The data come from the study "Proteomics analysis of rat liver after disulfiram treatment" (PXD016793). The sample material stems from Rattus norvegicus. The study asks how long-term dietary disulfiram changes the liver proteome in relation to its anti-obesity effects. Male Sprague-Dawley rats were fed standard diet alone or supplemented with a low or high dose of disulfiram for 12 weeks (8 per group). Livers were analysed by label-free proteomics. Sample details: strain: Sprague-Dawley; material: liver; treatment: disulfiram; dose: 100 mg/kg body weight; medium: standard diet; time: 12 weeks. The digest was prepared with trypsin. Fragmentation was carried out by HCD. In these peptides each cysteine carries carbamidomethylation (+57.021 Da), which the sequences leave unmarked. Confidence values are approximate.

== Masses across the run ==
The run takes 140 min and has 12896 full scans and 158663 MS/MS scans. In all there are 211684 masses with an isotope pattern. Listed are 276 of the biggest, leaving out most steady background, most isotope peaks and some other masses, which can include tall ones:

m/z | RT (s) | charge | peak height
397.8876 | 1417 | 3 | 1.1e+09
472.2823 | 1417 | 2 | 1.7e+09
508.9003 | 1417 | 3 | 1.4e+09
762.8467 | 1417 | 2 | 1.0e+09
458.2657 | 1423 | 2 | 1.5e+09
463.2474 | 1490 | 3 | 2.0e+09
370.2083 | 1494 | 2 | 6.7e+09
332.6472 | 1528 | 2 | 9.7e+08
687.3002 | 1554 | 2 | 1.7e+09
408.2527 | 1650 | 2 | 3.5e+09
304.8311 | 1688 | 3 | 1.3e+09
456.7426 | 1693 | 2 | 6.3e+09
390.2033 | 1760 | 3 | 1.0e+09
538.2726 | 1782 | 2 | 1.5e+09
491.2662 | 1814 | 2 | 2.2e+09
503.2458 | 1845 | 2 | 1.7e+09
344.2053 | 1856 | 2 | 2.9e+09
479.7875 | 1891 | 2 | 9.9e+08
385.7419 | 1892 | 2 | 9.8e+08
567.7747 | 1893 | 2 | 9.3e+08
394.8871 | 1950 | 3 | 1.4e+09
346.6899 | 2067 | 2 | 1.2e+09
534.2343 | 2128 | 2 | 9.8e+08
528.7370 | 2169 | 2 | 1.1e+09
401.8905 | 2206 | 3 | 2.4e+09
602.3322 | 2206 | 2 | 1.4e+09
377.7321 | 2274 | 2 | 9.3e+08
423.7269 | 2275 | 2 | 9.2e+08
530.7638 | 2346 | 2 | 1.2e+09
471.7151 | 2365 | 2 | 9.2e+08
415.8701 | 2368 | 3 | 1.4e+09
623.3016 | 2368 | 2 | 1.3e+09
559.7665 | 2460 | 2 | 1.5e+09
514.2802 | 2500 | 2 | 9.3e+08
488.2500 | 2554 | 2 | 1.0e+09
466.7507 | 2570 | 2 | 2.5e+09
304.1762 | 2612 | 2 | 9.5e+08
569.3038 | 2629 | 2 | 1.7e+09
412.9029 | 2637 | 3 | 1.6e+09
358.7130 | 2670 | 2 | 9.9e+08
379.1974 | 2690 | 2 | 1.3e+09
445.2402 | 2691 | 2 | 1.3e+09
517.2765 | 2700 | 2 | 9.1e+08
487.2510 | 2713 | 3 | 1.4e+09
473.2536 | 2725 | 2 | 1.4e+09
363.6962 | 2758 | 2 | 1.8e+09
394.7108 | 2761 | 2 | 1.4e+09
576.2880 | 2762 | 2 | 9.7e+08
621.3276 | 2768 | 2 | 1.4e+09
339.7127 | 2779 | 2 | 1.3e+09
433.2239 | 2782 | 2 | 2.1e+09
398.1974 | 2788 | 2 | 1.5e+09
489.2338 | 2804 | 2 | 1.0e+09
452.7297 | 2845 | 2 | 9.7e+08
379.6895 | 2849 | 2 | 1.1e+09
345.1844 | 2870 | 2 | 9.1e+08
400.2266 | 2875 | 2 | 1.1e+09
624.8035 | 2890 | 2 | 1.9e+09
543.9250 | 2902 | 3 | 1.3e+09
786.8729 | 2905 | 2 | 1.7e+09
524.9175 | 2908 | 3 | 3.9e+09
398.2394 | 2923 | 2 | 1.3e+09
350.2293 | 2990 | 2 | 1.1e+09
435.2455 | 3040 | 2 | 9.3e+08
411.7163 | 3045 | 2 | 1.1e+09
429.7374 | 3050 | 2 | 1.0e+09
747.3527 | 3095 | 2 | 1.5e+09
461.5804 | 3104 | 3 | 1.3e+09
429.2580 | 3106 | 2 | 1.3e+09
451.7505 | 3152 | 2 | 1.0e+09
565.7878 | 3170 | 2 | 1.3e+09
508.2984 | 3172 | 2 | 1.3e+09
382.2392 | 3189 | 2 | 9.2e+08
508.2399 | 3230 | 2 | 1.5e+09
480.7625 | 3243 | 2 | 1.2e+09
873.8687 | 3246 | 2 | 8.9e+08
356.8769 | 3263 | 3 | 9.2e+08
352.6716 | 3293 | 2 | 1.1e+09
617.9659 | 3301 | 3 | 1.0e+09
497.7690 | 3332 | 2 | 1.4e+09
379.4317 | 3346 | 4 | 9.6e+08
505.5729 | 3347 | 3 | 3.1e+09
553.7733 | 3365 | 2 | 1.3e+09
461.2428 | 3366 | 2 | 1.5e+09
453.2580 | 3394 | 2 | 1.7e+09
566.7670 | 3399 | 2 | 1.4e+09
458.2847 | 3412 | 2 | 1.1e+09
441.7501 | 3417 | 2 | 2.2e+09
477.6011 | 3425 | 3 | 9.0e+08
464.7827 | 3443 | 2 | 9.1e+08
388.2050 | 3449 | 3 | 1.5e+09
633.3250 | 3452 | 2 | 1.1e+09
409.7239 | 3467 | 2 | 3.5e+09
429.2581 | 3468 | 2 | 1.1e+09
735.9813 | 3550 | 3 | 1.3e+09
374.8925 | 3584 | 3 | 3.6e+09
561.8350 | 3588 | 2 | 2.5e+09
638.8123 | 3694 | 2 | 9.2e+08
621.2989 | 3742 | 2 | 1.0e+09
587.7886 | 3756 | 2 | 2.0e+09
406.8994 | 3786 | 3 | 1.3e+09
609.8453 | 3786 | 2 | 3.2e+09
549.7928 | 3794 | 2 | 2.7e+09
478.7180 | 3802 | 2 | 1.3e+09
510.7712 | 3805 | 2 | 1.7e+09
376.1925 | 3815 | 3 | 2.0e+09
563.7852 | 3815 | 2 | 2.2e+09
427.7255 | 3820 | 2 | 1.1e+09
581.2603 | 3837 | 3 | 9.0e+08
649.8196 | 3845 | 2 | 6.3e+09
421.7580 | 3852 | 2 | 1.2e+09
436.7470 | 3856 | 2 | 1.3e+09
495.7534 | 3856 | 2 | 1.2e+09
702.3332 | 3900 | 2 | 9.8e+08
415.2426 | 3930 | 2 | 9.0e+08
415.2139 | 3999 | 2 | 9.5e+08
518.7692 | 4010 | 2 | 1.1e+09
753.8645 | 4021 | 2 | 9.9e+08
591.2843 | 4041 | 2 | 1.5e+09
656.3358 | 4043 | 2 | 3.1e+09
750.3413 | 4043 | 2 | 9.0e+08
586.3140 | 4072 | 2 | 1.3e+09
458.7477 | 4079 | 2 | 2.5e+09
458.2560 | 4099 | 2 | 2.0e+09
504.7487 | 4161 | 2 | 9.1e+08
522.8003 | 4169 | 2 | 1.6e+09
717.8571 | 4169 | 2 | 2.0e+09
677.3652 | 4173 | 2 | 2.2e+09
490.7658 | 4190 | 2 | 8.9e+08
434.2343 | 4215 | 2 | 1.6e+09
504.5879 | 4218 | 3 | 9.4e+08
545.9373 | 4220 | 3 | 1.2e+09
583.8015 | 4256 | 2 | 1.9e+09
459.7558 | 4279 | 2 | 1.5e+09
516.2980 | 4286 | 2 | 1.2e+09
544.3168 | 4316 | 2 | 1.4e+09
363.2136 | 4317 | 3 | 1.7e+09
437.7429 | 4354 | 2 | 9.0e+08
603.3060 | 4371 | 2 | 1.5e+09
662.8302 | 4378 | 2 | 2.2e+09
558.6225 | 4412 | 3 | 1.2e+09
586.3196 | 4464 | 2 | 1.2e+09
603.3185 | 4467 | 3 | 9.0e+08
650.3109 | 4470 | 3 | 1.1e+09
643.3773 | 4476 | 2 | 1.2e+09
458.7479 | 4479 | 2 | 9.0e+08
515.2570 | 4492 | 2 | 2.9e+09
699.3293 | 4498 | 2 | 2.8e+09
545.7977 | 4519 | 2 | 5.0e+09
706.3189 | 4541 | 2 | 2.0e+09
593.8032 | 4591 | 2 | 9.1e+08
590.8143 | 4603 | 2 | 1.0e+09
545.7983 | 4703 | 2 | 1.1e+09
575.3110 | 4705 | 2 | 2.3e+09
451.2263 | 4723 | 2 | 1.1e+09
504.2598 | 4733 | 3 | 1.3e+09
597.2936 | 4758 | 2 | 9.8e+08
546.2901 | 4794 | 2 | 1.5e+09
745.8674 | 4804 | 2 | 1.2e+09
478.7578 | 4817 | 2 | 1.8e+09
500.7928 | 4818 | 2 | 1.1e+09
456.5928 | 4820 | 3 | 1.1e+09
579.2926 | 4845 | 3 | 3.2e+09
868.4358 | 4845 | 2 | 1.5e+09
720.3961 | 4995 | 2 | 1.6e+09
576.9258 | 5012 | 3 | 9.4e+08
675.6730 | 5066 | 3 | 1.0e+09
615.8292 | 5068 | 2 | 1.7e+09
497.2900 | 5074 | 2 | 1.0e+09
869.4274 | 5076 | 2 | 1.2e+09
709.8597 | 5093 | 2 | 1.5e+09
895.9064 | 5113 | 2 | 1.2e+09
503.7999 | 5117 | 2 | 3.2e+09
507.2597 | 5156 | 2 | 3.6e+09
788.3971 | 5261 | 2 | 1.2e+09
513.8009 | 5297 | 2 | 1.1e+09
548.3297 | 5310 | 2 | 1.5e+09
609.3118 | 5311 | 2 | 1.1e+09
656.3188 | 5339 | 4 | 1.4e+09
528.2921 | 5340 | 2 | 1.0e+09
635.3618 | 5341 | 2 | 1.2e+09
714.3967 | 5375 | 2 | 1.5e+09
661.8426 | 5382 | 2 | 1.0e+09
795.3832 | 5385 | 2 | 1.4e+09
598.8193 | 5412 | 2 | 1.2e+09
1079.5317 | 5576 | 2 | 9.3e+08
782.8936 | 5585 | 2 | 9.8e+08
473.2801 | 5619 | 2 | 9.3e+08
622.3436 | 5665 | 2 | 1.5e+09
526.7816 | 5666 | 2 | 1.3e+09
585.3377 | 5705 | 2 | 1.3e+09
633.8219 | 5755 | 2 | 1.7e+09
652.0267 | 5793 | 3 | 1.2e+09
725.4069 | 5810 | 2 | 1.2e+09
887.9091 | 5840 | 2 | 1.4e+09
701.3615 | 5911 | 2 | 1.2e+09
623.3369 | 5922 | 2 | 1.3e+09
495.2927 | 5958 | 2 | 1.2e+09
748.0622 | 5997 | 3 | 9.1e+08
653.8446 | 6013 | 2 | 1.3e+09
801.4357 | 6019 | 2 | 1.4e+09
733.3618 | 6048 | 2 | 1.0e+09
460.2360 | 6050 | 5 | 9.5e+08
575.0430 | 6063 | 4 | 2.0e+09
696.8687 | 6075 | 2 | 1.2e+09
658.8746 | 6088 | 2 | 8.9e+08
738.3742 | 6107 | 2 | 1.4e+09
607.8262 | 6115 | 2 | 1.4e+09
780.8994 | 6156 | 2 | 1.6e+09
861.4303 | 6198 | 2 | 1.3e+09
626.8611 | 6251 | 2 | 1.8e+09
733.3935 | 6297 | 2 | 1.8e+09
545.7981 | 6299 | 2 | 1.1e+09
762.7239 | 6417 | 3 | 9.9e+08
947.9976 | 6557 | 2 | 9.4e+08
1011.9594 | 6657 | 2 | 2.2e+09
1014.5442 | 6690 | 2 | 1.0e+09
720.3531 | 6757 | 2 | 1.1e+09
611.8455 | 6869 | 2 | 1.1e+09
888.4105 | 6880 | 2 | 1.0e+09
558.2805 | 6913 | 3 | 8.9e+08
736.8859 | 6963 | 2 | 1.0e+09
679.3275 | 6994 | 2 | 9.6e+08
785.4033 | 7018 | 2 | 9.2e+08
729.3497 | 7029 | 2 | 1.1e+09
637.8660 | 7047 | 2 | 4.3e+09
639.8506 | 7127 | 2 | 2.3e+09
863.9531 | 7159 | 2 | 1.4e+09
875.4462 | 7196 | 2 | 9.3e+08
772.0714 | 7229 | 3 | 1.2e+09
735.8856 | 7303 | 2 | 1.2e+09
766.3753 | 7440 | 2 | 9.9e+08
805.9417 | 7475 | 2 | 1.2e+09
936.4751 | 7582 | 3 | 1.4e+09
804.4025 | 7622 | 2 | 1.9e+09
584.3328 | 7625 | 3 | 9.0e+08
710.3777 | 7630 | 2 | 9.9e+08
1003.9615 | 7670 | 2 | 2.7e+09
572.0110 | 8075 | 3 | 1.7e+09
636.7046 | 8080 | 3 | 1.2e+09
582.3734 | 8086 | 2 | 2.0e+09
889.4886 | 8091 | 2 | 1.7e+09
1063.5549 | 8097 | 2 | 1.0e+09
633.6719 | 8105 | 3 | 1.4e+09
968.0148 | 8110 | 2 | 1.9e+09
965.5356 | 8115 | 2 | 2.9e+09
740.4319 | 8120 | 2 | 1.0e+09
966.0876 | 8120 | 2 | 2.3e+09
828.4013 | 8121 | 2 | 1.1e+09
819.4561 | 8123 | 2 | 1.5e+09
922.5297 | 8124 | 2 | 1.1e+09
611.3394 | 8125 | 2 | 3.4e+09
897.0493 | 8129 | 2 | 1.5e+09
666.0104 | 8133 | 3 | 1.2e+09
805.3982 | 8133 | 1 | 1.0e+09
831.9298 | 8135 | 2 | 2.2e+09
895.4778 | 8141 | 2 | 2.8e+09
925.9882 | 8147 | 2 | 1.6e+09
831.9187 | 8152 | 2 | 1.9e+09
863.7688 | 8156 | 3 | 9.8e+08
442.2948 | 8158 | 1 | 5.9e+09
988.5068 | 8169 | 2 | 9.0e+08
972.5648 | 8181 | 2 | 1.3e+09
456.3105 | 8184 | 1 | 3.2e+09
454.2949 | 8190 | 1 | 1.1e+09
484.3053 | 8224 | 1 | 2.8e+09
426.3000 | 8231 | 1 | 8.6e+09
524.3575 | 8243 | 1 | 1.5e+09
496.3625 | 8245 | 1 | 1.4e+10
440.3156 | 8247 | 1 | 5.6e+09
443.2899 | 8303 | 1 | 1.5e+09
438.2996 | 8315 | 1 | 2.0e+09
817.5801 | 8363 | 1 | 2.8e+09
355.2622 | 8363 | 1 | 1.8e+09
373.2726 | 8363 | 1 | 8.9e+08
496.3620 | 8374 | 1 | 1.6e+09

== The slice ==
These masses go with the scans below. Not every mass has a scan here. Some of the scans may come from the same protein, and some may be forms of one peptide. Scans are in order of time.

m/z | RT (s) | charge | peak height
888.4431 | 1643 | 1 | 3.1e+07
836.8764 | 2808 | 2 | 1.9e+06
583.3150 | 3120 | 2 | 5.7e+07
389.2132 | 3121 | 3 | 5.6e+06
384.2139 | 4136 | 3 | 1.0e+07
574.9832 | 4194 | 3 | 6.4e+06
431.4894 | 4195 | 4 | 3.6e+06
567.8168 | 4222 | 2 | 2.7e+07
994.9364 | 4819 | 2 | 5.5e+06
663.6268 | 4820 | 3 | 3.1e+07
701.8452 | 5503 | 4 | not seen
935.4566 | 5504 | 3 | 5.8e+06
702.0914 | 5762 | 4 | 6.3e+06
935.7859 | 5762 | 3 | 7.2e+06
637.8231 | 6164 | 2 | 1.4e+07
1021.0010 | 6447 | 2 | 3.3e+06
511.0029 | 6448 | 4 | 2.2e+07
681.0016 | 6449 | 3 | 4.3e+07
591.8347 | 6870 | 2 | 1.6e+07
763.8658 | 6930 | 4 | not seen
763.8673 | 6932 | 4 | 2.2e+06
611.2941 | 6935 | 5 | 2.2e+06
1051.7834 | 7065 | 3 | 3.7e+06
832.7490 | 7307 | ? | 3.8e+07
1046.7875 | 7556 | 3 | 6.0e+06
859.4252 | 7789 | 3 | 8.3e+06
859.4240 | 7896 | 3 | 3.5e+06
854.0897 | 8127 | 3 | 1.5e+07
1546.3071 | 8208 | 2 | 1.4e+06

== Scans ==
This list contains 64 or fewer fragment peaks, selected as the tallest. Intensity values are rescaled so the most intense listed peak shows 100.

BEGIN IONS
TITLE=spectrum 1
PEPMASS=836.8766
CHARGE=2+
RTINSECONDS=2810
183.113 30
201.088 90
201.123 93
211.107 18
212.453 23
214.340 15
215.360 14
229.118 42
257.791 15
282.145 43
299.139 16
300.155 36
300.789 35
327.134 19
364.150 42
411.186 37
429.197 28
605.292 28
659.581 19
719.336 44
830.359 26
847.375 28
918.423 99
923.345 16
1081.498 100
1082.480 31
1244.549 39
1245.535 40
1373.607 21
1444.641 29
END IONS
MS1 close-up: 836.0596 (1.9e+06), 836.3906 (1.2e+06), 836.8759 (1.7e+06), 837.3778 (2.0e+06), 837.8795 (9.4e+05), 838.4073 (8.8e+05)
ID: EVAEYYAQNGNSAEK (0.99)
Protein: Acyl-CoA dehydrogenase family member 11 (Acad11, B3DMA2)
What each peak is: 201.088 (int(AE)), 201.123 (a2), 211.107 (b2-H2O), 229.118 (b2), 282.145 (b3-H2O), 299.139 (int(YY-CO)), 300.155 (b3), 327.134 (int(YY)), 364.150 (int(AEY)), 411.186 (b4-H2O), 429.197 (b4), 605.292 (y6), 719.336 (y7), 830.359 (y8-NH3), 847.375 (y8), 918.423 (y9), 1081.498 (y10), 1244.549 (y11), 1373.607 (y12), 1444.641 (y13)

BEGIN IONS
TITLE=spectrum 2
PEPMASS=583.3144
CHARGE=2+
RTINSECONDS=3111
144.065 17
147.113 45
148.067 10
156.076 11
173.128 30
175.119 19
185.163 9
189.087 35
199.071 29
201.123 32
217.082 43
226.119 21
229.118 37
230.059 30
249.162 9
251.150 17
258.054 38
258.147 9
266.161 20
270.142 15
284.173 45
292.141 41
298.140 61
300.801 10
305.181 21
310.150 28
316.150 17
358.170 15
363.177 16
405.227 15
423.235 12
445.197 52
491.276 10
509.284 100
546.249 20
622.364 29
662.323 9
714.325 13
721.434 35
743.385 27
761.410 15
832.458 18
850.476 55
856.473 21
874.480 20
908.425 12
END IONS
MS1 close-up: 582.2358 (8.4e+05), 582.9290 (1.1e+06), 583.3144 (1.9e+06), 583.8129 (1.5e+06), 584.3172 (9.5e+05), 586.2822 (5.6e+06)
ID: DTVEVLPQHK (0.99)
Protein: Acyl-CoA dehydrogenase family member 11 (Acad11, B3DMA2)
What each peak is: 147.113 (y1), 173.128 (int(TV-CO)), 189.087 (a2), 199.071 (b2-H2O), 201.123 (int(TV)), 217.082 (b2), 226.119 (int(PQ)), 229.118 (int(VE)), 266.161 (y2-H2O), 284.173 (y2), 298.140 (b3-H2O), 316.150 (b3), 363.177 (int(PQH)), 445.197 (b4), 491.276 (y4-H2O), 509.284 (y4), 622.364 (y5), 721.434 (y6), 832.458 (y7-H2O), 850.476 (y7)

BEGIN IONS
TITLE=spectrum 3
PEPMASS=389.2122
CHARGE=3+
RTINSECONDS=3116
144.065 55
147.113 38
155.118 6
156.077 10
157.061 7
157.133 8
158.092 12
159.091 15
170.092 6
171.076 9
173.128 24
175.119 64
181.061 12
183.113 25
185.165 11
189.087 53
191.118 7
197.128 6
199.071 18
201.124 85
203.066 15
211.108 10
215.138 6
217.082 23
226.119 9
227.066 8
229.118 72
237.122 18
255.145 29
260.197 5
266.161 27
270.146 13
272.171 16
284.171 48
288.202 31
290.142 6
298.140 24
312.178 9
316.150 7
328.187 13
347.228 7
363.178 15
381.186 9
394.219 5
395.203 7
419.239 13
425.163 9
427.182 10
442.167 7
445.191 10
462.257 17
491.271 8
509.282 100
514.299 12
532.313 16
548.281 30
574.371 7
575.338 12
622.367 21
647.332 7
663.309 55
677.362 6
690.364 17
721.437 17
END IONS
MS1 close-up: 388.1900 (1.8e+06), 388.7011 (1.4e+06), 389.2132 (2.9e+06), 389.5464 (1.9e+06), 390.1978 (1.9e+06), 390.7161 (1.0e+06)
The same neutral mass as scan 2, in a different charge state and at about the same time. The peaks in common include scan 2's b2, b3, b4, y1, y2, y4, y5 and y6.
ID: DTVEVLPQHK (0.99)
Protein: Acyl-CoA dehydrogenase family member 11 (Acad11, B3DMA2)
What each peak is: 147.113 (y1), 189.087 (a2), 199.071 (b2-H2O), 217.082 (b2), 255.145 (y4++), 266.161 (y2-H2O), 284.171 (y2), 298.140 (b3-H2O), 316.150 (b3), 328.187 (int(VEV)), 363.178 (int(PQH)), 394.219 (y3-H2O), 395.203 (y3-NH3), 427.182 (b4-H2O), 445.191 (b4), 491.271 (y4-H2O), 509.282 (y4), 622.367 (y5), 721.437 (y6)

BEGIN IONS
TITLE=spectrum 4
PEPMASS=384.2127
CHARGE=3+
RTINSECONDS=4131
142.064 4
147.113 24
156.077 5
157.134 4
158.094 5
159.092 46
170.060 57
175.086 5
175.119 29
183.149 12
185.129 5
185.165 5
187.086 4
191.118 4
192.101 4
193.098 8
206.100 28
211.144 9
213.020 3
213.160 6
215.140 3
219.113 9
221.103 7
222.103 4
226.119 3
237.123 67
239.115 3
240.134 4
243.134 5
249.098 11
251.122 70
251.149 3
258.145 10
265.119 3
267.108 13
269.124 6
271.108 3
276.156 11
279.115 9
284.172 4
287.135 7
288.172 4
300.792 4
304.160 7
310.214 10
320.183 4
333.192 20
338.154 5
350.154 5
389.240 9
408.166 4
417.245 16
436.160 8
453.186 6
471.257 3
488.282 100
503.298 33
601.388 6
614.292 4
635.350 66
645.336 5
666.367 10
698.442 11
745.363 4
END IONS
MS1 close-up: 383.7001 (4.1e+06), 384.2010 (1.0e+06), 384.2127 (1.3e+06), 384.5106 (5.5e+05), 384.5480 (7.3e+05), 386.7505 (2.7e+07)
ID: WEHPLVIEK (0.90)
Protein: Acyl-CoA dehydrogenase family member 11 (Acad11, B3DMA2)
What each peak is: 147.113 (y1), 159.092 (W immonium), 258.145 (y2-H2O), 276.156 (y2), 389.240 (y3), 453.186 (b3), 601.388 (y5), 698.442 (y6)

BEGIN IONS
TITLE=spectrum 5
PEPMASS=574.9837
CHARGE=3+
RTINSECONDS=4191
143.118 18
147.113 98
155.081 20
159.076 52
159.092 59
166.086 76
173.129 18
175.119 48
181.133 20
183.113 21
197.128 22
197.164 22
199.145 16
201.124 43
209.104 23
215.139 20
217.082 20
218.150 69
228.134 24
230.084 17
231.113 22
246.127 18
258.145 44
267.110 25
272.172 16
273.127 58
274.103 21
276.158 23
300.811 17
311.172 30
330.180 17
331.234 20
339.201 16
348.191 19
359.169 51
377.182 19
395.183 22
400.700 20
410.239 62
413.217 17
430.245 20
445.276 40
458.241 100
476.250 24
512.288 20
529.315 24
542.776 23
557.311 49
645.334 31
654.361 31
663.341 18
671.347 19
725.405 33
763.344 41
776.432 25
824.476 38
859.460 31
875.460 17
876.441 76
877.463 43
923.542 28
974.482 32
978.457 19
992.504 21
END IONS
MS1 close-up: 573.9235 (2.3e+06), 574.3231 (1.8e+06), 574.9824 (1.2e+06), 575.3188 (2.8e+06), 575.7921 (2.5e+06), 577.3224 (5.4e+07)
ID: KLYEHEVVAHWIAK (0.99)
Protein: Acyl-CoA dehydrogenase family member 11 (Acad11, B3DMA2)
What each peak is: 147.113 (y1), 159.092 (W immonium), 201.124 (y2-NH3), 218.150 (y2), 331.234 (y3), 395.183 (int(AHW)), 400.700 (b6++), 671.347 (b5), 725.405 (y6), 824.476 (y7), 923.542 (y8)

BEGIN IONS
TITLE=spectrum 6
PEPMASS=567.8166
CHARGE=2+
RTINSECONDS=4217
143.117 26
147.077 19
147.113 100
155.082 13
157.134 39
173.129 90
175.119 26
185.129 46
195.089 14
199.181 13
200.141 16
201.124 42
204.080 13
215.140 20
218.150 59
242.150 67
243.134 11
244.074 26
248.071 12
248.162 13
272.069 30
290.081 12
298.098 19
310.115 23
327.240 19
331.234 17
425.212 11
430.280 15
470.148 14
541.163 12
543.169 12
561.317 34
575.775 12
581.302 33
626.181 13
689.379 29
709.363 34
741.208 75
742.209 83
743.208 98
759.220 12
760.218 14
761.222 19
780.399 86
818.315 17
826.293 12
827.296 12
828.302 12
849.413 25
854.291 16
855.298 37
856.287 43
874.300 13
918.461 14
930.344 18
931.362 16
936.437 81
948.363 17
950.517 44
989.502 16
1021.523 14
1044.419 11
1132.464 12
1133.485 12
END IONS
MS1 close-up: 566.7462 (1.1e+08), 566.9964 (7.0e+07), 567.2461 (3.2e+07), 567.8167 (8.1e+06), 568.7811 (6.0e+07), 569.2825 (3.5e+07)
ID: LAGIAQGVYSR (0.99)
Protein: Acyl-CoA dehydrogenase family member 11 (Acad11, B3DMA2)
What each peak is: 157.134 (a2), 175.119 (y1), 185.129 (b2), 242.150 (b3), 425.212 (y3), 581.302 (y5), 709.363 (y6), 780.399 (y7), 950.517 (y9)
Further peaks fit a co-eluting peptide: SLSCQMAALR/2 at m/z 568.78, with 201.124 (b2), 430.280 (y4), 561.317 (y5), 689.379 (y6), 936.437 (y8)

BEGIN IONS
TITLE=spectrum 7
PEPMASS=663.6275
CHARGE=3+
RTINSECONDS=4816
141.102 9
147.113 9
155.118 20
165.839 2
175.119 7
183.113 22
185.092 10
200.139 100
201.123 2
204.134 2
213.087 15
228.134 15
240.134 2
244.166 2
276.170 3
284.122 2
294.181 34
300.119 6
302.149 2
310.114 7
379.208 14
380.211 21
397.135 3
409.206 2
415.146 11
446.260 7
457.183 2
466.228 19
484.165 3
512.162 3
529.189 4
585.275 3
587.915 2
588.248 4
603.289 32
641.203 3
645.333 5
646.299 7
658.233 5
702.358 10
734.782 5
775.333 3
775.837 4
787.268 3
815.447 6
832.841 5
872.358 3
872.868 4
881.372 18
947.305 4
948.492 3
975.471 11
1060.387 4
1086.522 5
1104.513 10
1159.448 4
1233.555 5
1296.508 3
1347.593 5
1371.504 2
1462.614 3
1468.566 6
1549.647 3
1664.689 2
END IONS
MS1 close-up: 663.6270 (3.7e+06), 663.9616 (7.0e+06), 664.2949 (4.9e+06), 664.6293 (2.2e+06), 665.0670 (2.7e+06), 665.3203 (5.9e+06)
ID: NLPDSDNEECLVHGDFK (0.99)
Protein: Acyl-CoA dehydrogenase family member 11 (Acad11, B3DMA2)
What each peak is: 147.113 (y1), 185.092 (int(PD-CO)), 200.139 (a2), 213.087 (int(PD)), 228.134 (b2), 276.170 (y2-H2O), 294.181 (y2), 300.119 (int(PDS)), 302.149 (y5++), 310.114 (int(HGD)), 409.206 (y3), 415.146 (int(PDSD)), 457.183 (int(HGDF)), 466.228 (y4), 529.189 (int(PDSDN)), 585.275 (y5-H2O), 587.915 (y15+++), 588.248 (y15+++ 13C), 603.289 (y5), 658.233 (int(PDSDNE)), 702.358 (y6), 775.333 (y13++), 775.837 (y13++ 13C), 815.447 (y7), 832.841 (y14++), 872.358 (y15-H2O++), 872.868 (y15-NH3++), 881.372 (y15++), 975.471 (y8), 1104.513 (y9), 1233.555 (y10), 1347.593 (y11), 1462.614 (y12), 1549.647 (y13), 1664.689 (y14)

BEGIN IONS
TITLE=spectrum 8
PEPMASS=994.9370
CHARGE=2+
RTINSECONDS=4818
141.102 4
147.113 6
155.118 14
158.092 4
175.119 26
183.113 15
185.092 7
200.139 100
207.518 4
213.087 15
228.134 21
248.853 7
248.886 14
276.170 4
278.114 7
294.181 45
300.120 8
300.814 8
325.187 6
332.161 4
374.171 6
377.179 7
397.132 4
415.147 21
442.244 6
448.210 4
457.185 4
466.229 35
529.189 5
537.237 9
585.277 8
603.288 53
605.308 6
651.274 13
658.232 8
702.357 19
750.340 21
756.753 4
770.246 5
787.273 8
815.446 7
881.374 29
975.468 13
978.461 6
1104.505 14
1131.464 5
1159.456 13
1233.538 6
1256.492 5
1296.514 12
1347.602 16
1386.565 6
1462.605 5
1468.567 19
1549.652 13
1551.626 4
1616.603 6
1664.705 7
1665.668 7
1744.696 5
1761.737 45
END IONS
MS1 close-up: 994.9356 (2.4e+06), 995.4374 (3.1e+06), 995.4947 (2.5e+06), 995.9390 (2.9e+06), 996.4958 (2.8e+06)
The same neutral mass as scan 7, at another charge and at about the same time. The peaks in common include that scan's y8, y9, y10, y11, y12, y13, y14 and y15++.
ID: NLPDSDNEECLVHGDFK (0.99)
Protein: Acyl-CoA dehydrogenase family member 11 (Acad11, B3DMA2)
What each peak is: 147.113 (y1), 185.092 (int(PD-CO)), 200.139 (a2), 213.087 (int(PD)), 228.134 (b2), 276.170 (y2-H2O), 294.181 (y2), 300.120 (int(PDS)), 325.187 (b3), 415.147 (int(PDSD)), 457.185 (int(HGDF)), 466.229 (y4), 529.189 (int(PDSDN)), 585.277 (y5-H2O), 603.288 (y5), 658.232 (int(PDSDNE)), 702.357 (y6), 815.446 (y7), 881.374 (y15++), 975.468 (y8), 1104.505 (y9), 1233.538 (y10), 1347.602 (y11), 1386.565 (b12), 1462.605 (y12), 1549.652 (y13), 1664.705 (y14), 1744.696 (y15-NH3), 1761.737 (y15)

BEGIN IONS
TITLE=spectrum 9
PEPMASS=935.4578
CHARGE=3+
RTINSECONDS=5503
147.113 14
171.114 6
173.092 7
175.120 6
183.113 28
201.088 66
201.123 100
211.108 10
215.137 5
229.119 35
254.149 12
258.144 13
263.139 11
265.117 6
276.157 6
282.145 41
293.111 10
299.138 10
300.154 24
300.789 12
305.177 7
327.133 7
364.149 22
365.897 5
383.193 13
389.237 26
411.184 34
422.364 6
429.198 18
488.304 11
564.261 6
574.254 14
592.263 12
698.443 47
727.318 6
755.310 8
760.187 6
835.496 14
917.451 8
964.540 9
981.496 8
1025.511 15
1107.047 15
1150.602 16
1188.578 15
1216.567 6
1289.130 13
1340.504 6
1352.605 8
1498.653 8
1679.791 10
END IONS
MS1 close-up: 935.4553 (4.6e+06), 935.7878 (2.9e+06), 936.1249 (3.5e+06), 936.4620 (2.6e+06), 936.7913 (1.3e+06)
Compared with scan 1, the neutral mass is about 1131.61 Da heavier. The peaks in common include that scan's b2, b3 and b4.
ID: EVAEYYAQNGNSAEKWEHPLVIEK (0.99)
Protein: Acyl-CoA dehydrogenase family member 11 (Acad11, B3DMA2)
What each peak is: 147.113 (y1), 171.114 (int(VA)), 173.092 (int(AE-CO)), 201.088 (int(AE)), 201.123 (a2), 211.108 (b2-H2O), 229.119 (b2), 258.144 (y2-H2O), 265.117 (int(EY-CO)), 276.157 (y2), 282.145 (b3-H2O), 293.111 (int(EY)), 299.138 (int(YY-CO)), 300.154 (b3), 327.133 (int(YY)), 364.149 (int(AEY)), 389.237 (y3), 411.184 (b4-H2O), 429.198 (b4), 488.304 (y4), 564.261 (a5), 574.254 (b5-H2O), 592.263 (b5), 698.443 (y6), 755.310 (b6), 835.496 (y7), 917.451 (y16-NH3++), 964.540 (y8), 981.496 (y17-NH3++), 1025.511 (y18++), 1107.047 (y19++), 1150.602 (y9), 1188.578 (y20++)

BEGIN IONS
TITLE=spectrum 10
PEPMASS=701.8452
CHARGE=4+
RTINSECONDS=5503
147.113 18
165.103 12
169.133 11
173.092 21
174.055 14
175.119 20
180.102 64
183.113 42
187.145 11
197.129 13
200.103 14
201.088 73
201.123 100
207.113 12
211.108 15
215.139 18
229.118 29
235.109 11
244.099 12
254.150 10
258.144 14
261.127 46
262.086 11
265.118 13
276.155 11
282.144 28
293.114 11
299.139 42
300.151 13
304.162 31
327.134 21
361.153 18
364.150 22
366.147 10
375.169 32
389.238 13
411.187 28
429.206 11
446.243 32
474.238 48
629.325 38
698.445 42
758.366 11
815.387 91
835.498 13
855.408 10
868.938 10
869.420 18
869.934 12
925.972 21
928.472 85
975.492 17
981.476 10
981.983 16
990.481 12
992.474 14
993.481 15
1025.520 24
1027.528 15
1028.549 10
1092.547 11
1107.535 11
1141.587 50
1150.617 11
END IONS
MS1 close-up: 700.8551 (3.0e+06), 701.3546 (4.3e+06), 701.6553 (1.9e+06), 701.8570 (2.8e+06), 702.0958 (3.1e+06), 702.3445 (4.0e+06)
Same neutral mass as scan 9, at another charge and at about the same time. The peaks in common include that scan's b3, y1, y2, y3, y6, y7, y9 and y18++.
ID: EVAEYYAQNGNSAEKWEHPLVIEK (0.99)
Protein: Acyl-CoA dehydrogenase family member 11 (Acad11, B3DMA2)
What each peak is: 147.113 (y1), 201.123 (a2), 211.108 (b2-H2O), 229.118 (b2), 258.144 (y2-H2O), 276.155 (y2), 282.144 (b3-H2O), 300.151 (b3), 364.150 (int(AEY)), 389.238 (y3), 411.187 (b4-H2O), 698.445 (y6), 835.498 (y7), 925.972 (y16++), 1025.520 (y18++), 1150.617 (y9)
Further peaks fit a co-eluting peptide: IM(ox)NVIGEPIDER/2 at m/z 701.36, with 175.119 (y1), 261.127 (b2), 304.162 (y2), 375.169 (b3), 474.238 (b4), 629.325 (y5), 758.366 (y6), 815.387 (y7), 928.472 (y8), 1141.587 (y10)

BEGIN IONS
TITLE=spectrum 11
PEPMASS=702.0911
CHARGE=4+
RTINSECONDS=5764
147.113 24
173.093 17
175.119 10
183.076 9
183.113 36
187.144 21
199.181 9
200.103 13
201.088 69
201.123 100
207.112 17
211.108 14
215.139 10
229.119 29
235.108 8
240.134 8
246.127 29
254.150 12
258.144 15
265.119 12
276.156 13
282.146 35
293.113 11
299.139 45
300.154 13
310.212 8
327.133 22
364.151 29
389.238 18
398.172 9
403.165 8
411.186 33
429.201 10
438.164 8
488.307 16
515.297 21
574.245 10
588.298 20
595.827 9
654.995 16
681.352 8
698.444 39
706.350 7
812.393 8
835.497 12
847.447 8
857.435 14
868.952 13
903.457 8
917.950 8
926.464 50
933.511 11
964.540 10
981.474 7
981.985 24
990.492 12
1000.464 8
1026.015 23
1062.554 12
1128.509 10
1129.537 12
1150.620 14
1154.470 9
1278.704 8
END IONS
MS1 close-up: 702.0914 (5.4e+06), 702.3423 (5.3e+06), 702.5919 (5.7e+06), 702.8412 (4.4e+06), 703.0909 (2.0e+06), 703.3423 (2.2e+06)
Against scan 10, this peptide measures about 0.98 Da heavier. Recurring here: that scan's b2, b3, y1, y2, y3, y6, y7 and y9. Shifted by that mass, divided by the ion's charge: scan 10's y16++ to 926.464, y18++ to 1026.015.
ID: EVAEYYAQN(deam)GNSAEKWEHPLVIEK (0.98)
Protein: Acyl-CoA dehydrogenase family member 11 (Acad11, B3DMA2)
What each peak is: 147.113 (y1), 173.093 (int(AE-CO)), 183.076 (int(AE-H2O)), 200.103 (int(AQ)), 201.088 (int(AE)), 201.123 (a2), 207.112 (int(YA-CO)), 211.108 (b2-H2O), 229.119 (b2), 235.108 (int(YA)), 258.144 (y2-H2O), 265.119 (int(EY-CO)), 276.156 (y2), 282.146 (b3-H2O), 293.113 (int(EY)), 299.139 (int(YY-CO)), 300.154 (b3), 310.212 (int(PLV)), 327.133 (int(YY)), 364.151 (int(AEY)), 389.238 (y3), 398.172 (int(YYA)), 411.186 (b4-H2O), 429.201 (b4), 488.307 (y4), 574.245 (b5-H2O), 698.444 (y6), 835.497 (y7), 868.952 (y15++), 917.950 (y16-NH3++), 926.464 (y16++), 964.540 (y8), 981.474 (y17-H2O++), 981.985 (y17-NH3++), 990.492 (y17++), 1026.015 (y18++), 1150.620 (y9), 1278.704 (y10)

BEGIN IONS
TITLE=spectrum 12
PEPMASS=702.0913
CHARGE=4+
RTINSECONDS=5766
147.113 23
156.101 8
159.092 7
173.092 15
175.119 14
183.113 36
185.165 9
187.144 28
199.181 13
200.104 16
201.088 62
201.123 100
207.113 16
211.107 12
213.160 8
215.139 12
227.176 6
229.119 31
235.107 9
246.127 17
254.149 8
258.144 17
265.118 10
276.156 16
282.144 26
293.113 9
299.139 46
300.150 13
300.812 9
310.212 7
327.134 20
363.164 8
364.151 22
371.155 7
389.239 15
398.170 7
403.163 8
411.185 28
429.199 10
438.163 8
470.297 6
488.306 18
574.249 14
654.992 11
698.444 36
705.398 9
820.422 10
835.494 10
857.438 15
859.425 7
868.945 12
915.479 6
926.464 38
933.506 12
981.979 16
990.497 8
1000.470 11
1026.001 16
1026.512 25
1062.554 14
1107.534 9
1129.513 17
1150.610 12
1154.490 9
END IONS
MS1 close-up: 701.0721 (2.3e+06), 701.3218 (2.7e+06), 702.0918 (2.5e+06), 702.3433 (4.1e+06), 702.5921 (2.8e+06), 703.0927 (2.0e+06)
The same precursor as scan 11 and at about the same time. The peaks in common include scan 11's y4, y6, y7, y9, y15++, y16++, y17++ and y18++.
ID: EVAEYYAQN(deam)GNSAEKWEHPLVIEK (0.95)
Protein: Acyl-CoA dehydrogenase family member 11 (Acad11, B3DMA2)
What each peak is: 147.113 (y1), 159.092 (W immonium), 173.092 (int(AE-CO)), 185.165 (int(LV-CO)), 200.104 (int(AQ)), 201.088 (int(AE)), 201.123 (a2), 207.113 (int(YA-CO)), 211.107 (b2-H2O), 213.160 (int(LV)), 229.119 (b2), 235.107 (int(YA)), 258.144 (y2-H2O), 265.118 (int(EY-CO)), 276.156 (y2), 282.144 (b3-H2O), 293.113 (int(EY)), 299.139 (int(YY-CO)), 300.150 (b3), 310.212 (int(PLV)), 327.134 (int(YY)), 363.164 (int(YAQ)), 364.151 (int(AEY)), 389.239 (y3), 398.170 (int(YYA)), 411.185 (b4-H2O), 429.199 (b4), 470.297 (y4-H2O), 488.306 (y4), 574.249 (b5-H2O), 698.444 (y6), 835.494 (y7), 868.945 (y15++), 926.464 (y16++), 981.979 (y17-NH3++), 990.497 (y17++), 1026.001 (y18++), 1026.512 (y18++ 13C), 1107.534 (y19++), 1150.610 (y9)

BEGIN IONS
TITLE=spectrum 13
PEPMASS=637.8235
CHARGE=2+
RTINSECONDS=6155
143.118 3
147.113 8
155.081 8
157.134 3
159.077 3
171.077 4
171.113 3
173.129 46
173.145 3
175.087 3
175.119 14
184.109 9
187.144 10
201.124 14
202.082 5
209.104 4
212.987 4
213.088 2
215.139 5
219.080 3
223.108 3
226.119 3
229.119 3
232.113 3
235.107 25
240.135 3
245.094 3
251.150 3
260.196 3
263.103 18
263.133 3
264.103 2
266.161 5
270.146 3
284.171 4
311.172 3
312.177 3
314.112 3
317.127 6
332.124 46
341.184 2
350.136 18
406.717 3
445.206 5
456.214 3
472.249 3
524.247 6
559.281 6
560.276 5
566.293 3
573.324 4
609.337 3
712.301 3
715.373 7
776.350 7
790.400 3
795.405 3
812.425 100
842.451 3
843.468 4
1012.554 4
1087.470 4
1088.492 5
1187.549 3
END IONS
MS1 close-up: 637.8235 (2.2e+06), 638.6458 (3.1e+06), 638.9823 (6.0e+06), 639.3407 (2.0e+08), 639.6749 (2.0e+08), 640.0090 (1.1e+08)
ID: DFSIPGVSPAER (0.99)
Protein: Acyl-CoA dehydrogenase family member 11 (Acad11, B3DMA2)
What each peak is: 155.081 (int(PG)), 173.129 (int(SI-CO)), 175.119 (y1), 201.124 (int(SI)), 235.107 (a2), 245.094 (b2-H2O), 263.103 (b2), 332.124 (b3-H2O), 341.184 (int(PGVS)), 350.136 (b3), 406.717 (y8++), 445.206 (b4-H2O), 472.249 (y4), 559.281 (y5), 560.276 (b5), 715.373 (y7), 795.405 (y8-NH3), 812.425 (y8), 1012.554 (y10)

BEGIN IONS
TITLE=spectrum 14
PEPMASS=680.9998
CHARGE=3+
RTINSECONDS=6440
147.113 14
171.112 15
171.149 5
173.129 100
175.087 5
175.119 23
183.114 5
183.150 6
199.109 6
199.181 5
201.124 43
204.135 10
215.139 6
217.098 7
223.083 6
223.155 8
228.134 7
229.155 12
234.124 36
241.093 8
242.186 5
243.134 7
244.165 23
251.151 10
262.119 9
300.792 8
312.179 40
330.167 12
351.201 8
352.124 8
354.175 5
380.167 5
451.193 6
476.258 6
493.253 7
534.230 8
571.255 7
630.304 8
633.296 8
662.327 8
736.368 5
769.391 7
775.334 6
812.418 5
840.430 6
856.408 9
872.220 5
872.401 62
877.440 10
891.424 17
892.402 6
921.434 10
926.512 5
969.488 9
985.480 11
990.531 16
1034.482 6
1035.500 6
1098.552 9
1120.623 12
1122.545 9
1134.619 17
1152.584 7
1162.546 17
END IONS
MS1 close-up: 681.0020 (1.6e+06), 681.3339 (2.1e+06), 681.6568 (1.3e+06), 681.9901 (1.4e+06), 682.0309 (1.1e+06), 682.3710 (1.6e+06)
ID: SLEAYLNQHLPGFGSDHR (0.99)
Protein: Acyl-CoA dehydrogenase family member 11 (Acad11, B3DMA2)
What each peak is: 173.129 (a2), 175.119 (y1), 183.114 (b2-H2O), 201.124 (b2), 215.139 (int(LE-CO)), 223.155 (int(HL-CO)), 228.134 (int(LN)), 243.134 (int(LE)), 251.151 (int(HL)), 262.119 (int(GFG)), 312.179 (y2), 330.167 (b3), 380.167 (int(NQH)), 476.258 (int(QHLP)), 493.253 (y9++), 571.255 (y5), 662.327 (b12++), 775.334 (y7), 856.408 (y15++), 872.401 (y8), 985.480 (y9), 1122.545 (y10), 1152.584 (b10-NH3)

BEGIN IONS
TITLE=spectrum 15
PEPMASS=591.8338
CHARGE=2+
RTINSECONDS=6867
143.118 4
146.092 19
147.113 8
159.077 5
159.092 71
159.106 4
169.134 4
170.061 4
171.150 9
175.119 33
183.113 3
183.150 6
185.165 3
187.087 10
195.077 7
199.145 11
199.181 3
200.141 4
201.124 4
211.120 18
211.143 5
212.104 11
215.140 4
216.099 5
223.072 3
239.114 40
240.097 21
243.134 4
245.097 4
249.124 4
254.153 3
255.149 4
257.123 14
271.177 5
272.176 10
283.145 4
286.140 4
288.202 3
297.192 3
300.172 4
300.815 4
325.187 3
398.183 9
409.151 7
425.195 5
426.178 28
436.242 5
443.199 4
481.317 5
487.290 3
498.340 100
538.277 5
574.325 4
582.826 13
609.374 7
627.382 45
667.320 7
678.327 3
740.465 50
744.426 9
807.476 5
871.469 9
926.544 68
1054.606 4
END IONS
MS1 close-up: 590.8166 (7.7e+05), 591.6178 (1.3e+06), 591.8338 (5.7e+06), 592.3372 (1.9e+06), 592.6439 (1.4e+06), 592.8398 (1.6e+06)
ID: QQWLEPLLR (0.99)
Protein: Acyl-CoA dehydrogenase family member 11 (Acad11, B3DMA2)
What each peak is: 159.092 (W immonium), 175.119 (y1), 183.150 (int(PL-CO)), 211.143 (int(PL)), 215.140 (int(LE-CO)), 239.114 (b2-H2O), 240.097 (b2-NH3), 243.134 (int(LE)), 257.123 (b2), 271.177 (y2-NH3), 272.176 (int(WL-CO)), 288.202 (y2), 300.172 (int(WL)), 425.195 (b3-H2O), 426.178 (b3-NH3), 443.199 (b3), 481.317 (y4-NH3), 498.340 (y4), 538.277 (b4-H2O), 582.826 (precursor-H2O++), 609.374 (y5-H2O), 627.382 (y5), 667.320 (b5-H2O), 740.465 (y6), 926.544 (y7), 1054.606 (y8)

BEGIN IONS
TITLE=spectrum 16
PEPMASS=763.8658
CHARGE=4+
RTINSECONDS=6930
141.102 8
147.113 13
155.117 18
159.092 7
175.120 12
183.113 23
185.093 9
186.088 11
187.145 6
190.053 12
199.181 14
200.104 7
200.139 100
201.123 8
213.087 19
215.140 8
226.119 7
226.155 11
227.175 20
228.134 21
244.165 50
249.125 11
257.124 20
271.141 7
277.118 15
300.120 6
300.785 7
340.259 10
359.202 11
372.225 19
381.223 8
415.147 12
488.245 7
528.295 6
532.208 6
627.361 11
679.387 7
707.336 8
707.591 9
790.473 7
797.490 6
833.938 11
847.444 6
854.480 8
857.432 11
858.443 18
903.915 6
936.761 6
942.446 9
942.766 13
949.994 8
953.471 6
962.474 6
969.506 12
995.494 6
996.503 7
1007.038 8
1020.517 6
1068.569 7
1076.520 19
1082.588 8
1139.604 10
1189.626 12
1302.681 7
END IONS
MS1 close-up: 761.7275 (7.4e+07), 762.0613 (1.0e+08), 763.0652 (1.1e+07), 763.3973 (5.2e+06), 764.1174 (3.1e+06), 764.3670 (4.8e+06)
Compared with scan 7, this peptide measures about 1063.57 Da heavier. Shared peaks include scan 7's b2 and y1. Shifted by that mass, divided by the ion's charge: scan 7's y5++ to 833.938 (y14++ here), y15+++ to 942.446 (y24+++ here).
ID: NLPDSDNEECLVHGDFKLDNIVFHPK (0.90)
Protein: Acyl-CoA dehydrogenase family member 11 (Acad11, B3DMA2)
What each peak is: 147.113 (y1), 200.139 (a2), 226.155 (y2-H2O), 228.134 (b2), 244.165 (y2), 300.120 (int(PDS)), 381.223 (y3), 415.147 (int(PDSD)), 528.295 (y4), 532.208 (int(EECL)), 627.361 (y5), 679.387 (y11++), 833.938 (y14++), 854.480 (y7), 942.446 (y24+++), 969.506 (y8), 1082.588 (y9)

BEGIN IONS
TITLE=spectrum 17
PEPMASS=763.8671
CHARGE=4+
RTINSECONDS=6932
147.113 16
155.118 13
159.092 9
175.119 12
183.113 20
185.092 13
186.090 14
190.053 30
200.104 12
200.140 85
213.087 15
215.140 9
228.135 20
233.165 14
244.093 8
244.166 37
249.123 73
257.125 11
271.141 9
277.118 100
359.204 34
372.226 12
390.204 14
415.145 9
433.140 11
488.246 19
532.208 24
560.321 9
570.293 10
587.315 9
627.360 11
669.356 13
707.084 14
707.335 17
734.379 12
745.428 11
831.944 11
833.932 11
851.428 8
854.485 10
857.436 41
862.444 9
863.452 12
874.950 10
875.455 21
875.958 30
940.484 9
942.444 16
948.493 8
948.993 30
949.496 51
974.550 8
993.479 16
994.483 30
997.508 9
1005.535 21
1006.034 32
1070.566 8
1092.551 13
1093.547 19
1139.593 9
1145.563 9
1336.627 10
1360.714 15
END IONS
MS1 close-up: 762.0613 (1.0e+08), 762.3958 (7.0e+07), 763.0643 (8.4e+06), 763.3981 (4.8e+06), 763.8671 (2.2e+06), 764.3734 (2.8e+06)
The same precursor as scan 16 and at about the same time. Recurring here: scan 16's b2, y1, y2, y5, y7, y14++ and y24+++.
ID: NLPDSDNEECLVHGDFKLDNIVFHPK (0.90)
Protein: Acyl-CoA dehydrogenase family member 11 (Acad11, B3DMA2)
What each peak is: 147.113 (y1), 200.140 (a2), 228.135 (b2), 244.166 (y2), 627.360 (y5), 707.084 (y24++++), 707.335 (y24++++ 13C), 833.932 (y14++), 854.485 (y7), 874.950 (y15-NH3++), 942.444 (y24+++), 1336.627 (b23++)

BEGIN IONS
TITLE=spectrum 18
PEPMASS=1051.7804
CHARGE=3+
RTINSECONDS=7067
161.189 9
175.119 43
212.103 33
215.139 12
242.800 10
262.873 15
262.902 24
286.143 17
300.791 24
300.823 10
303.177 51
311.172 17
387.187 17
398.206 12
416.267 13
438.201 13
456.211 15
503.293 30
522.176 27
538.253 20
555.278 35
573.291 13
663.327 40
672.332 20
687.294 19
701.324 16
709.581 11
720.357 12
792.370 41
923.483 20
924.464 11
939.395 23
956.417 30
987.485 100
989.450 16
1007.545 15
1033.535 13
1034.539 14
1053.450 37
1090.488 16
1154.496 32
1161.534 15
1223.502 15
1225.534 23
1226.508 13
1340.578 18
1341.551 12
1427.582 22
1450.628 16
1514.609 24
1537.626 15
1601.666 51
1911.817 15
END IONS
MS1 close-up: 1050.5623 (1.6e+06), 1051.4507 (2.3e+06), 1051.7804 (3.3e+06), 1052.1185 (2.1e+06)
ID: GDITSVFCMTEPNVSSSDATNM(ox)ECSIQR at M+1 (0.99)
Protein: Acyl-CoA dehydrogenase family member 11 (Acad11, B3DMA2)
What each peak is: 175.119 (y1), 212.103 (int(PN)), 215.139 (int(IT)), 286.143 (b3), 303.177 (y2), 311.172 (int(PNV)), 387.187 (b4), 398.206 (int(PNVS)), 416.267 (y3), 456.211 (b5-H2O), 503.293 (y4), 555.278 (b6-H2O), 573.291 (b6), 663.327 (y5), 720.357 (b7), 792.370 (y6), 939.395 (y7), 956.417 (y17++), 989.450 (y8-CH4SO), 1053.450 (y8), 1154.496 (y9), 1161.534 (y10-CH4SO), 1223.502 (b11-H2O), 1225.534 (y10), 1340.578 (y11), 1427.582 (y12), 1450.628 (y13-CH4SO), 1514.609 (y13), 1601.666 (y14), 1911.817 (y17)

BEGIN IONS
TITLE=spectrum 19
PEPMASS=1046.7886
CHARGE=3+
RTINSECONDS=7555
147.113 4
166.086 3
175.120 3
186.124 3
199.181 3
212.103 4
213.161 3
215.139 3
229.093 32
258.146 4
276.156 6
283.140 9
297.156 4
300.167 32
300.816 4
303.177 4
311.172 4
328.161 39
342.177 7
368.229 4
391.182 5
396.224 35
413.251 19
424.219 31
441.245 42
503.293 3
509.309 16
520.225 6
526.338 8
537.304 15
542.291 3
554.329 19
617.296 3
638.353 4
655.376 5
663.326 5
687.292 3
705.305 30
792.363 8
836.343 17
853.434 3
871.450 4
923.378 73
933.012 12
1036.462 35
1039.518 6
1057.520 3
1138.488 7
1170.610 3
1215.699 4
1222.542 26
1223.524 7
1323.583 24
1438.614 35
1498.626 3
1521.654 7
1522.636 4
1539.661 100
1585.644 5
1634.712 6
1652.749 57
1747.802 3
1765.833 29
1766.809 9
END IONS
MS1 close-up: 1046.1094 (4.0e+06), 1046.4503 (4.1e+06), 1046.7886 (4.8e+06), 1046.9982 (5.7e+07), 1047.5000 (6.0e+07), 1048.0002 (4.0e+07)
ID: GDITSVFCMTEPNVSSSDATNMECSIQR at M+2 (0.60)
Protein: Acyl-CoA dehydrogenase family member 11 (Acad11, B3DMA2), if the peptide is right
What each peak is: 175.120 (y1), 258.146 (a3), 303.177 (y2), 503.293 (y4), 663.326 (y5), 792.363 (y6), 1138.488 (y9), 1223.524 (b11-H2O), 1498.626 (y13), 1585.644 (y14)

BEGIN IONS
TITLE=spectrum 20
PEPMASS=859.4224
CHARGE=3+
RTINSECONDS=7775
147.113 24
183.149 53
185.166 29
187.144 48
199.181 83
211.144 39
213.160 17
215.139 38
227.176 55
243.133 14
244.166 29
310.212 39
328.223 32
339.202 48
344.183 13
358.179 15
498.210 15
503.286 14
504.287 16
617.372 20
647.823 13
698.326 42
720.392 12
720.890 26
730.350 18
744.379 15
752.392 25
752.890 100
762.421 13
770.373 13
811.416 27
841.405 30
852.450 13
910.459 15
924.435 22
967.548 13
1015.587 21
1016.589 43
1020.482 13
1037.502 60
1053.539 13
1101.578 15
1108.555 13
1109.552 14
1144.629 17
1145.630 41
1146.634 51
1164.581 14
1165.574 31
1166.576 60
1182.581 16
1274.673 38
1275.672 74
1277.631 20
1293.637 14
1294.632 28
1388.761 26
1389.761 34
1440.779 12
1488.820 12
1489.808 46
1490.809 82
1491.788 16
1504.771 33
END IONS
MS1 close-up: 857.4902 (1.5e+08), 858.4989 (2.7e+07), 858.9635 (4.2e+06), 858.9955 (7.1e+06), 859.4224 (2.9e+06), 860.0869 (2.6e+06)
ID: GSHIQENTGIPLM(ox)EELISIYCR (0.90)
Protein: Acyl-CoA dehydrogenase family member 11 (Acad11, B3DMA2)
What each peak is: 498.210 (y3), 698.326 (y5), 770.373 (y12++), 811.416 (y6), 924.435 (b9), 1020.482 (b10-NH3), 1037.502 (b10), 1053.539 (y8), 1164.581 (y9-H2O), 1165.574 (y9-NH3), 1182.581 (y9)

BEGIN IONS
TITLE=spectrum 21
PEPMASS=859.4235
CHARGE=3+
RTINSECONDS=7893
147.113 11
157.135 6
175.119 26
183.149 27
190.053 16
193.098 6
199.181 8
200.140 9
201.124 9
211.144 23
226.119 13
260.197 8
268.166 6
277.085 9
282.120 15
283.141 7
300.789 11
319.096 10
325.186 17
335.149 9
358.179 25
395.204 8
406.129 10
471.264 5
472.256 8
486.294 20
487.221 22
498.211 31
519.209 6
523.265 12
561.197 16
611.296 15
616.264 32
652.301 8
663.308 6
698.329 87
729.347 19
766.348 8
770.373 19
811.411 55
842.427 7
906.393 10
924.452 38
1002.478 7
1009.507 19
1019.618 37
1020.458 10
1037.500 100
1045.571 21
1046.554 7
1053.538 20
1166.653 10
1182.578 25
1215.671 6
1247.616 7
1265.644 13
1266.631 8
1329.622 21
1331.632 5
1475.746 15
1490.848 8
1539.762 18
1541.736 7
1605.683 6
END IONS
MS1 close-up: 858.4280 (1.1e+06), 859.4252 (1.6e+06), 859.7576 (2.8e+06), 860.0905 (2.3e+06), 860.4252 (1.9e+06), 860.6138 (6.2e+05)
The same precursor as scan 20, but 2 min later. The peaks in common include scan 20's b10, y3, y5, y6, y8, y9 and y12++.
ID: GSHIQENTGIPLM(ox)EELISIYCR (0.99)
Protein: Acyl-CoA dehydrogenase family member 11 (Acad11, B3DMA2)
What each peak is: 175.119 (y1), 183.149 (int(IP-CO)), 201.124 (int(IS)), 211.144 (int(IP)), 268.166 (int(GIP)), 277.085 (int(M(ox)E)), 282.120 (b3), 335.149 (y2), 358.179 (int(PLM(ox))), 395.204 (b4), 406.129 (int(M(ox)EE)), 471.264 (int(IPLM(ox))), 487.221 (int(PLM(ox)E)), 498.211 (y3), 519.209 (int(LM(ox)EE)), 523.265 (b5), 611.296 (y4), 616.264 (int(PLM(ox)EE)), 652.301 (b6), 698.329 (y5), 729.347 (int(PLM(ox)EEL)), 766.348 (b7), 770.373 (y12++), 811.411 (y6), 906.393 (b9-H2O), 1009.507 (a10), 1037.500 (b10), 1053.538 (y8), 1182.578 (y9), 1329.622 (y10), 1475.746 (y12-CH4SO), 1539.762 (y12)

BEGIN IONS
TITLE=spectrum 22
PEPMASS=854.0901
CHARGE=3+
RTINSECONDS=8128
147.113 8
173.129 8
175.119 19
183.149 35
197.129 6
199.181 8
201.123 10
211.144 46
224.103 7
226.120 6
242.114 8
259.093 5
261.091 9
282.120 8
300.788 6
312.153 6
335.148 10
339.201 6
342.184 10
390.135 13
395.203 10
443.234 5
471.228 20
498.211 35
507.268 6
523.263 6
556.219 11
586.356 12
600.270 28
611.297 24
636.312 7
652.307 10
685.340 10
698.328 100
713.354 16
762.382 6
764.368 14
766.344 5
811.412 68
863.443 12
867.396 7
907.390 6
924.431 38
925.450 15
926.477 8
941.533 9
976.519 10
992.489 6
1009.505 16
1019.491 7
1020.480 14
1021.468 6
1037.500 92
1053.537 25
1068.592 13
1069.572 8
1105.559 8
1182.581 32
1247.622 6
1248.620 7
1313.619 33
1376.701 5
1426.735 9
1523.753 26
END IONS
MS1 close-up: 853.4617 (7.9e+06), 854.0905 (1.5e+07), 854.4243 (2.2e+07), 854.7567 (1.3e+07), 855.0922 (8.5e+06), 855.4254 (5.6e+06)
Compared with scan 20, the neutral mass is about 16.00 Da lighter. The peaks in common include that scan's b10, y3, y5, y6, y8 and y9. Moved by the same mass, divided by the ion's charge: that scan's y12++ to 762.382.
ID: GSHIQENTGIPLMEELISIYCR (0.99)
Protein: Acyl-CoA dehydrogenase family member 11 (Acad11, B3DMA2)
What each peak is: 173.129 (int(IS-CO)), 175.119 (y1), 183.149 (int(IP-CO)), 201.123 (int(IS)), 211.144 (int(IP)), 259.093 (int(EE)), 261.091 (int(ME)), 282.120 (b3), 335.148 (y2), 342.184 (int(PLM)), 390.135 (int(MEE)), 395.203 (b4), 471.228 (int(PLME)), 498.211 (y3), 523.263 (b5), 600.270 (int(PLMEE)), 611.297 (y4), 652.307 (b6), 698.328 (y5), 713.354 (int(PLMEEL)), 762.382 (y12++), 766.344 (b7), 811.412 (y6), 867.396 (b8), 907.390 (b9-NH3), 1009.505 (a10), 1019.491 (y17++), 1020.480 (b10-NH3), 1037.500 (b10), 1053.537 (y8), 1182.581 (y9), 1247.622 (b12), 1248.620 (b12 13C), 1313.619 (y10), 1523.753 (y12)

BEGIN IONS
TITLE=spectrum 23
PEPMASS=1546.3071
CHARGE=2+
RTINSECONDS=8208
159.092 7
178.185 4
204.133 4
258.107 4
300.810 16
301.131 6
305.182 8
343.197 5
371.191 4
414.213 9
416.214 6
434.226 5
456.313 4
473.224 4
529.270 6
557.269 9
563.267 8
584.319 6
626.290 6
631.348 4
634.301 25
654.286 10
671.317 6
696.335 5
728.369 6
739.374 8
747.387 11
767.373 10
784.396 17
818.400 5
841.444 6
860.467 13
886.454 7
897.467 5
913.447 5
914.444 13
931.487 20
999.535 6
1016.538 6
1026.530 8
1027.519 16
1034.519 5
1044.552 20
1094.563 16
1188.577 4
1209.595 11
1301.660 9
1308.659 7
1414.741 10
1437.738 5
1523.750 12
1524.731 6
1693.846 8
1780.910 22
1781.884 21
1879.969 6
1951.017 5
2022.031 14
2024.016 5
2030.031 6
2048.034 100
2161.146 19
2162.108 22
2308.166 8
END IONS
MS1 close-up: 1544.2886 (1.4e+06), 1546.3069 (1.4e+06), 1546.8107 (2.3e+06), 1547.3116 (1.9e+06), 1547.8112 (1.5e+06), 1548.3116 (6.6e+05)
ID: AEGLWNLFLPAVSGLSQVDYALIAEETGK (0.99)
Protein: Acyl-CoA dehydrogenase family member 11 (Acad11, B3DMA2)
What each peak is: 159.092 (W immonium), 204.133 (y2), 258.107 (b3), 301.131 (int(WN)), 305.182 (y3), 343.197 (a4), 371.191 (b4), 414.213 (int(LWN)), 416.214 (y4-H2O), 434.226 (y4), 557.269 (b5), 563.267 (y5), 634.301 (y6), 654.286 (b6-NH3), 671.317 (b6), 747.387 (y7), 767.373 (b7-NH3), 784.396 (b7), 860.467 (y8), 913.447 (b8-H2O), 914.444 (b8-NH3), 931.487 (y18-H2O++), 1026.530 (b9-H2O), 1027.519 (b9-NH3), 1044.552 (b9), 1094.563 (y10), 1209.595 (y11), 1308.659 (y12), 1437.738 (b14-H2O), 1523.750 (y14), 1693.846 (y16), 1780.910 (y17), 1879.969 (y18), 1951.017 (y19), 2030.031 (y20-H2O), 2048.034 (y20), 2161.146 (y21), 2308.166 (y22)

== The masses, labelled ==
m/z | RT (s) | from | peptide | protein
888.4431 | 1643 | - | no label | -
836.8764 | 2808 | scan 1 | EVAEYYAQNGNSAEK | Acad11
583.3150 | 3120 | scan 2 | DTVEVLPQHK | Acad11
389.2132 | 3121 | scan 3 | DTVEVLPQHK | Acad11
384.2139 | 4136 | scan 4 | WEHPLVIEK | Acad11
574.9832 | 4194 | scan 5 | KLYEHEVVAHWIAK | Acad11
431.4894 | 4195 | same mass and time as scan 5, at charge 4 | KLYEHEVVAHWIAK | Acad11
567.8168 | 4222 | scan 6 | LAGIAQGVYSR | Acad11
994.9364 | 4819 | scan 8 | NLPDSDNEECLVHGDFK | Acad11
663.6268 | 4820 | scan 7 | NLPDSDNEECLVHGDFK | Acad11
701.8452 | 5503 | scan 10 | EVAEYYAQNGNSAEKWEHPLVIEK | Acad11
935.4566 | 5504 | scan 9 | EVAEYYAQNGNSAEKWEHPLVIEK | Acad11
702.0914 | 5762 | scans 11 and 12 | EVAEYYAQN(deam)GNSAEKWEHPLVIEK | Acad11
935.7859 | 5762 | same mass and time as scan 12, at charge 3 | EVAEYYAQN(deam)GNSAEKWEHPLVIEK | Acad11
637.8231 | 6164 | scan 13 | DFSIPGVSPAER | Acad11
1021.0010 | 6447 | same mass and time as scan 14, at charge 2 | SLEAYLNQHLPGFGSDHR | Acad11
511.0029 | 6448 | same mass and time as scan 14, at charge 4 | SLEAYLNQHLPGFGSDHR | Acad11
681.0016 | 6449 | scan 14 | SLEAYLNQHLPGFGSDHR | Acad11
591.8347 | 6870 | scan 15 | QQWLEPLLR | Acad11
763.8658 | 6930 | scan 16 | NLPDSDNEECLVHGDFKLDNIVFHPK | Acad11
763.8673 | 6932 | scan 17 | NLPDSDNEECLVHGDFKLDNIVFHPK | Acad11
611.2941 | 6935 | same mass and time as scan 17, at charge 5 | NLPDSDNEECLVHGDFKLDNIVFHPK | Acad11
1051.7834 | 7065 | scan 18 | GDITSVFCMTEPNVSSSDATNM(ox)ECSIQR at M+1 | Acad11
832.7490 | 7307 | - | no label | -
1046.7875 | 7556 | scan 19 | GDITSVFCMTEPNVSSSDATNMECSIQR at M+2 (uncertain) | Acad11, if the peptide is right
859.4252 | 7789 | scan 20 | GSHIQENTGIPLM(ox)EELISIYCR | Acad11
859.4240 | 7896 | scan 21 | GSHIQENTGIPLM(ox)EELISIYCR | Acad11
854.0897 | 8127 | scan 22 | GSHIQENTGIPLMEELISIYCR | Acad11
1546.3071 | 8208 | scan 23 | AEGLWNLFLPAVSGLSQVDYALIAEETGK | Acad11

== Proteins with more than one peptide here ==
- Scans 1, 2, 3, 4, 5, 6, 7, 8, 9, 10, 11, 12, 13, 14, 15, 16, 17, 18, 20, 21, 22 and 23: 14 peptides of Acyl-CoA dehydrogenase family member 11 (Acad11, B3DMA2). These scans cover residues 8-17, 22-39, 129-140, 206-231, 272-293, 315-325, 399-422, 429-457, 488-524 and 662-675 of its 779 residues. Scan 19 may belong here too.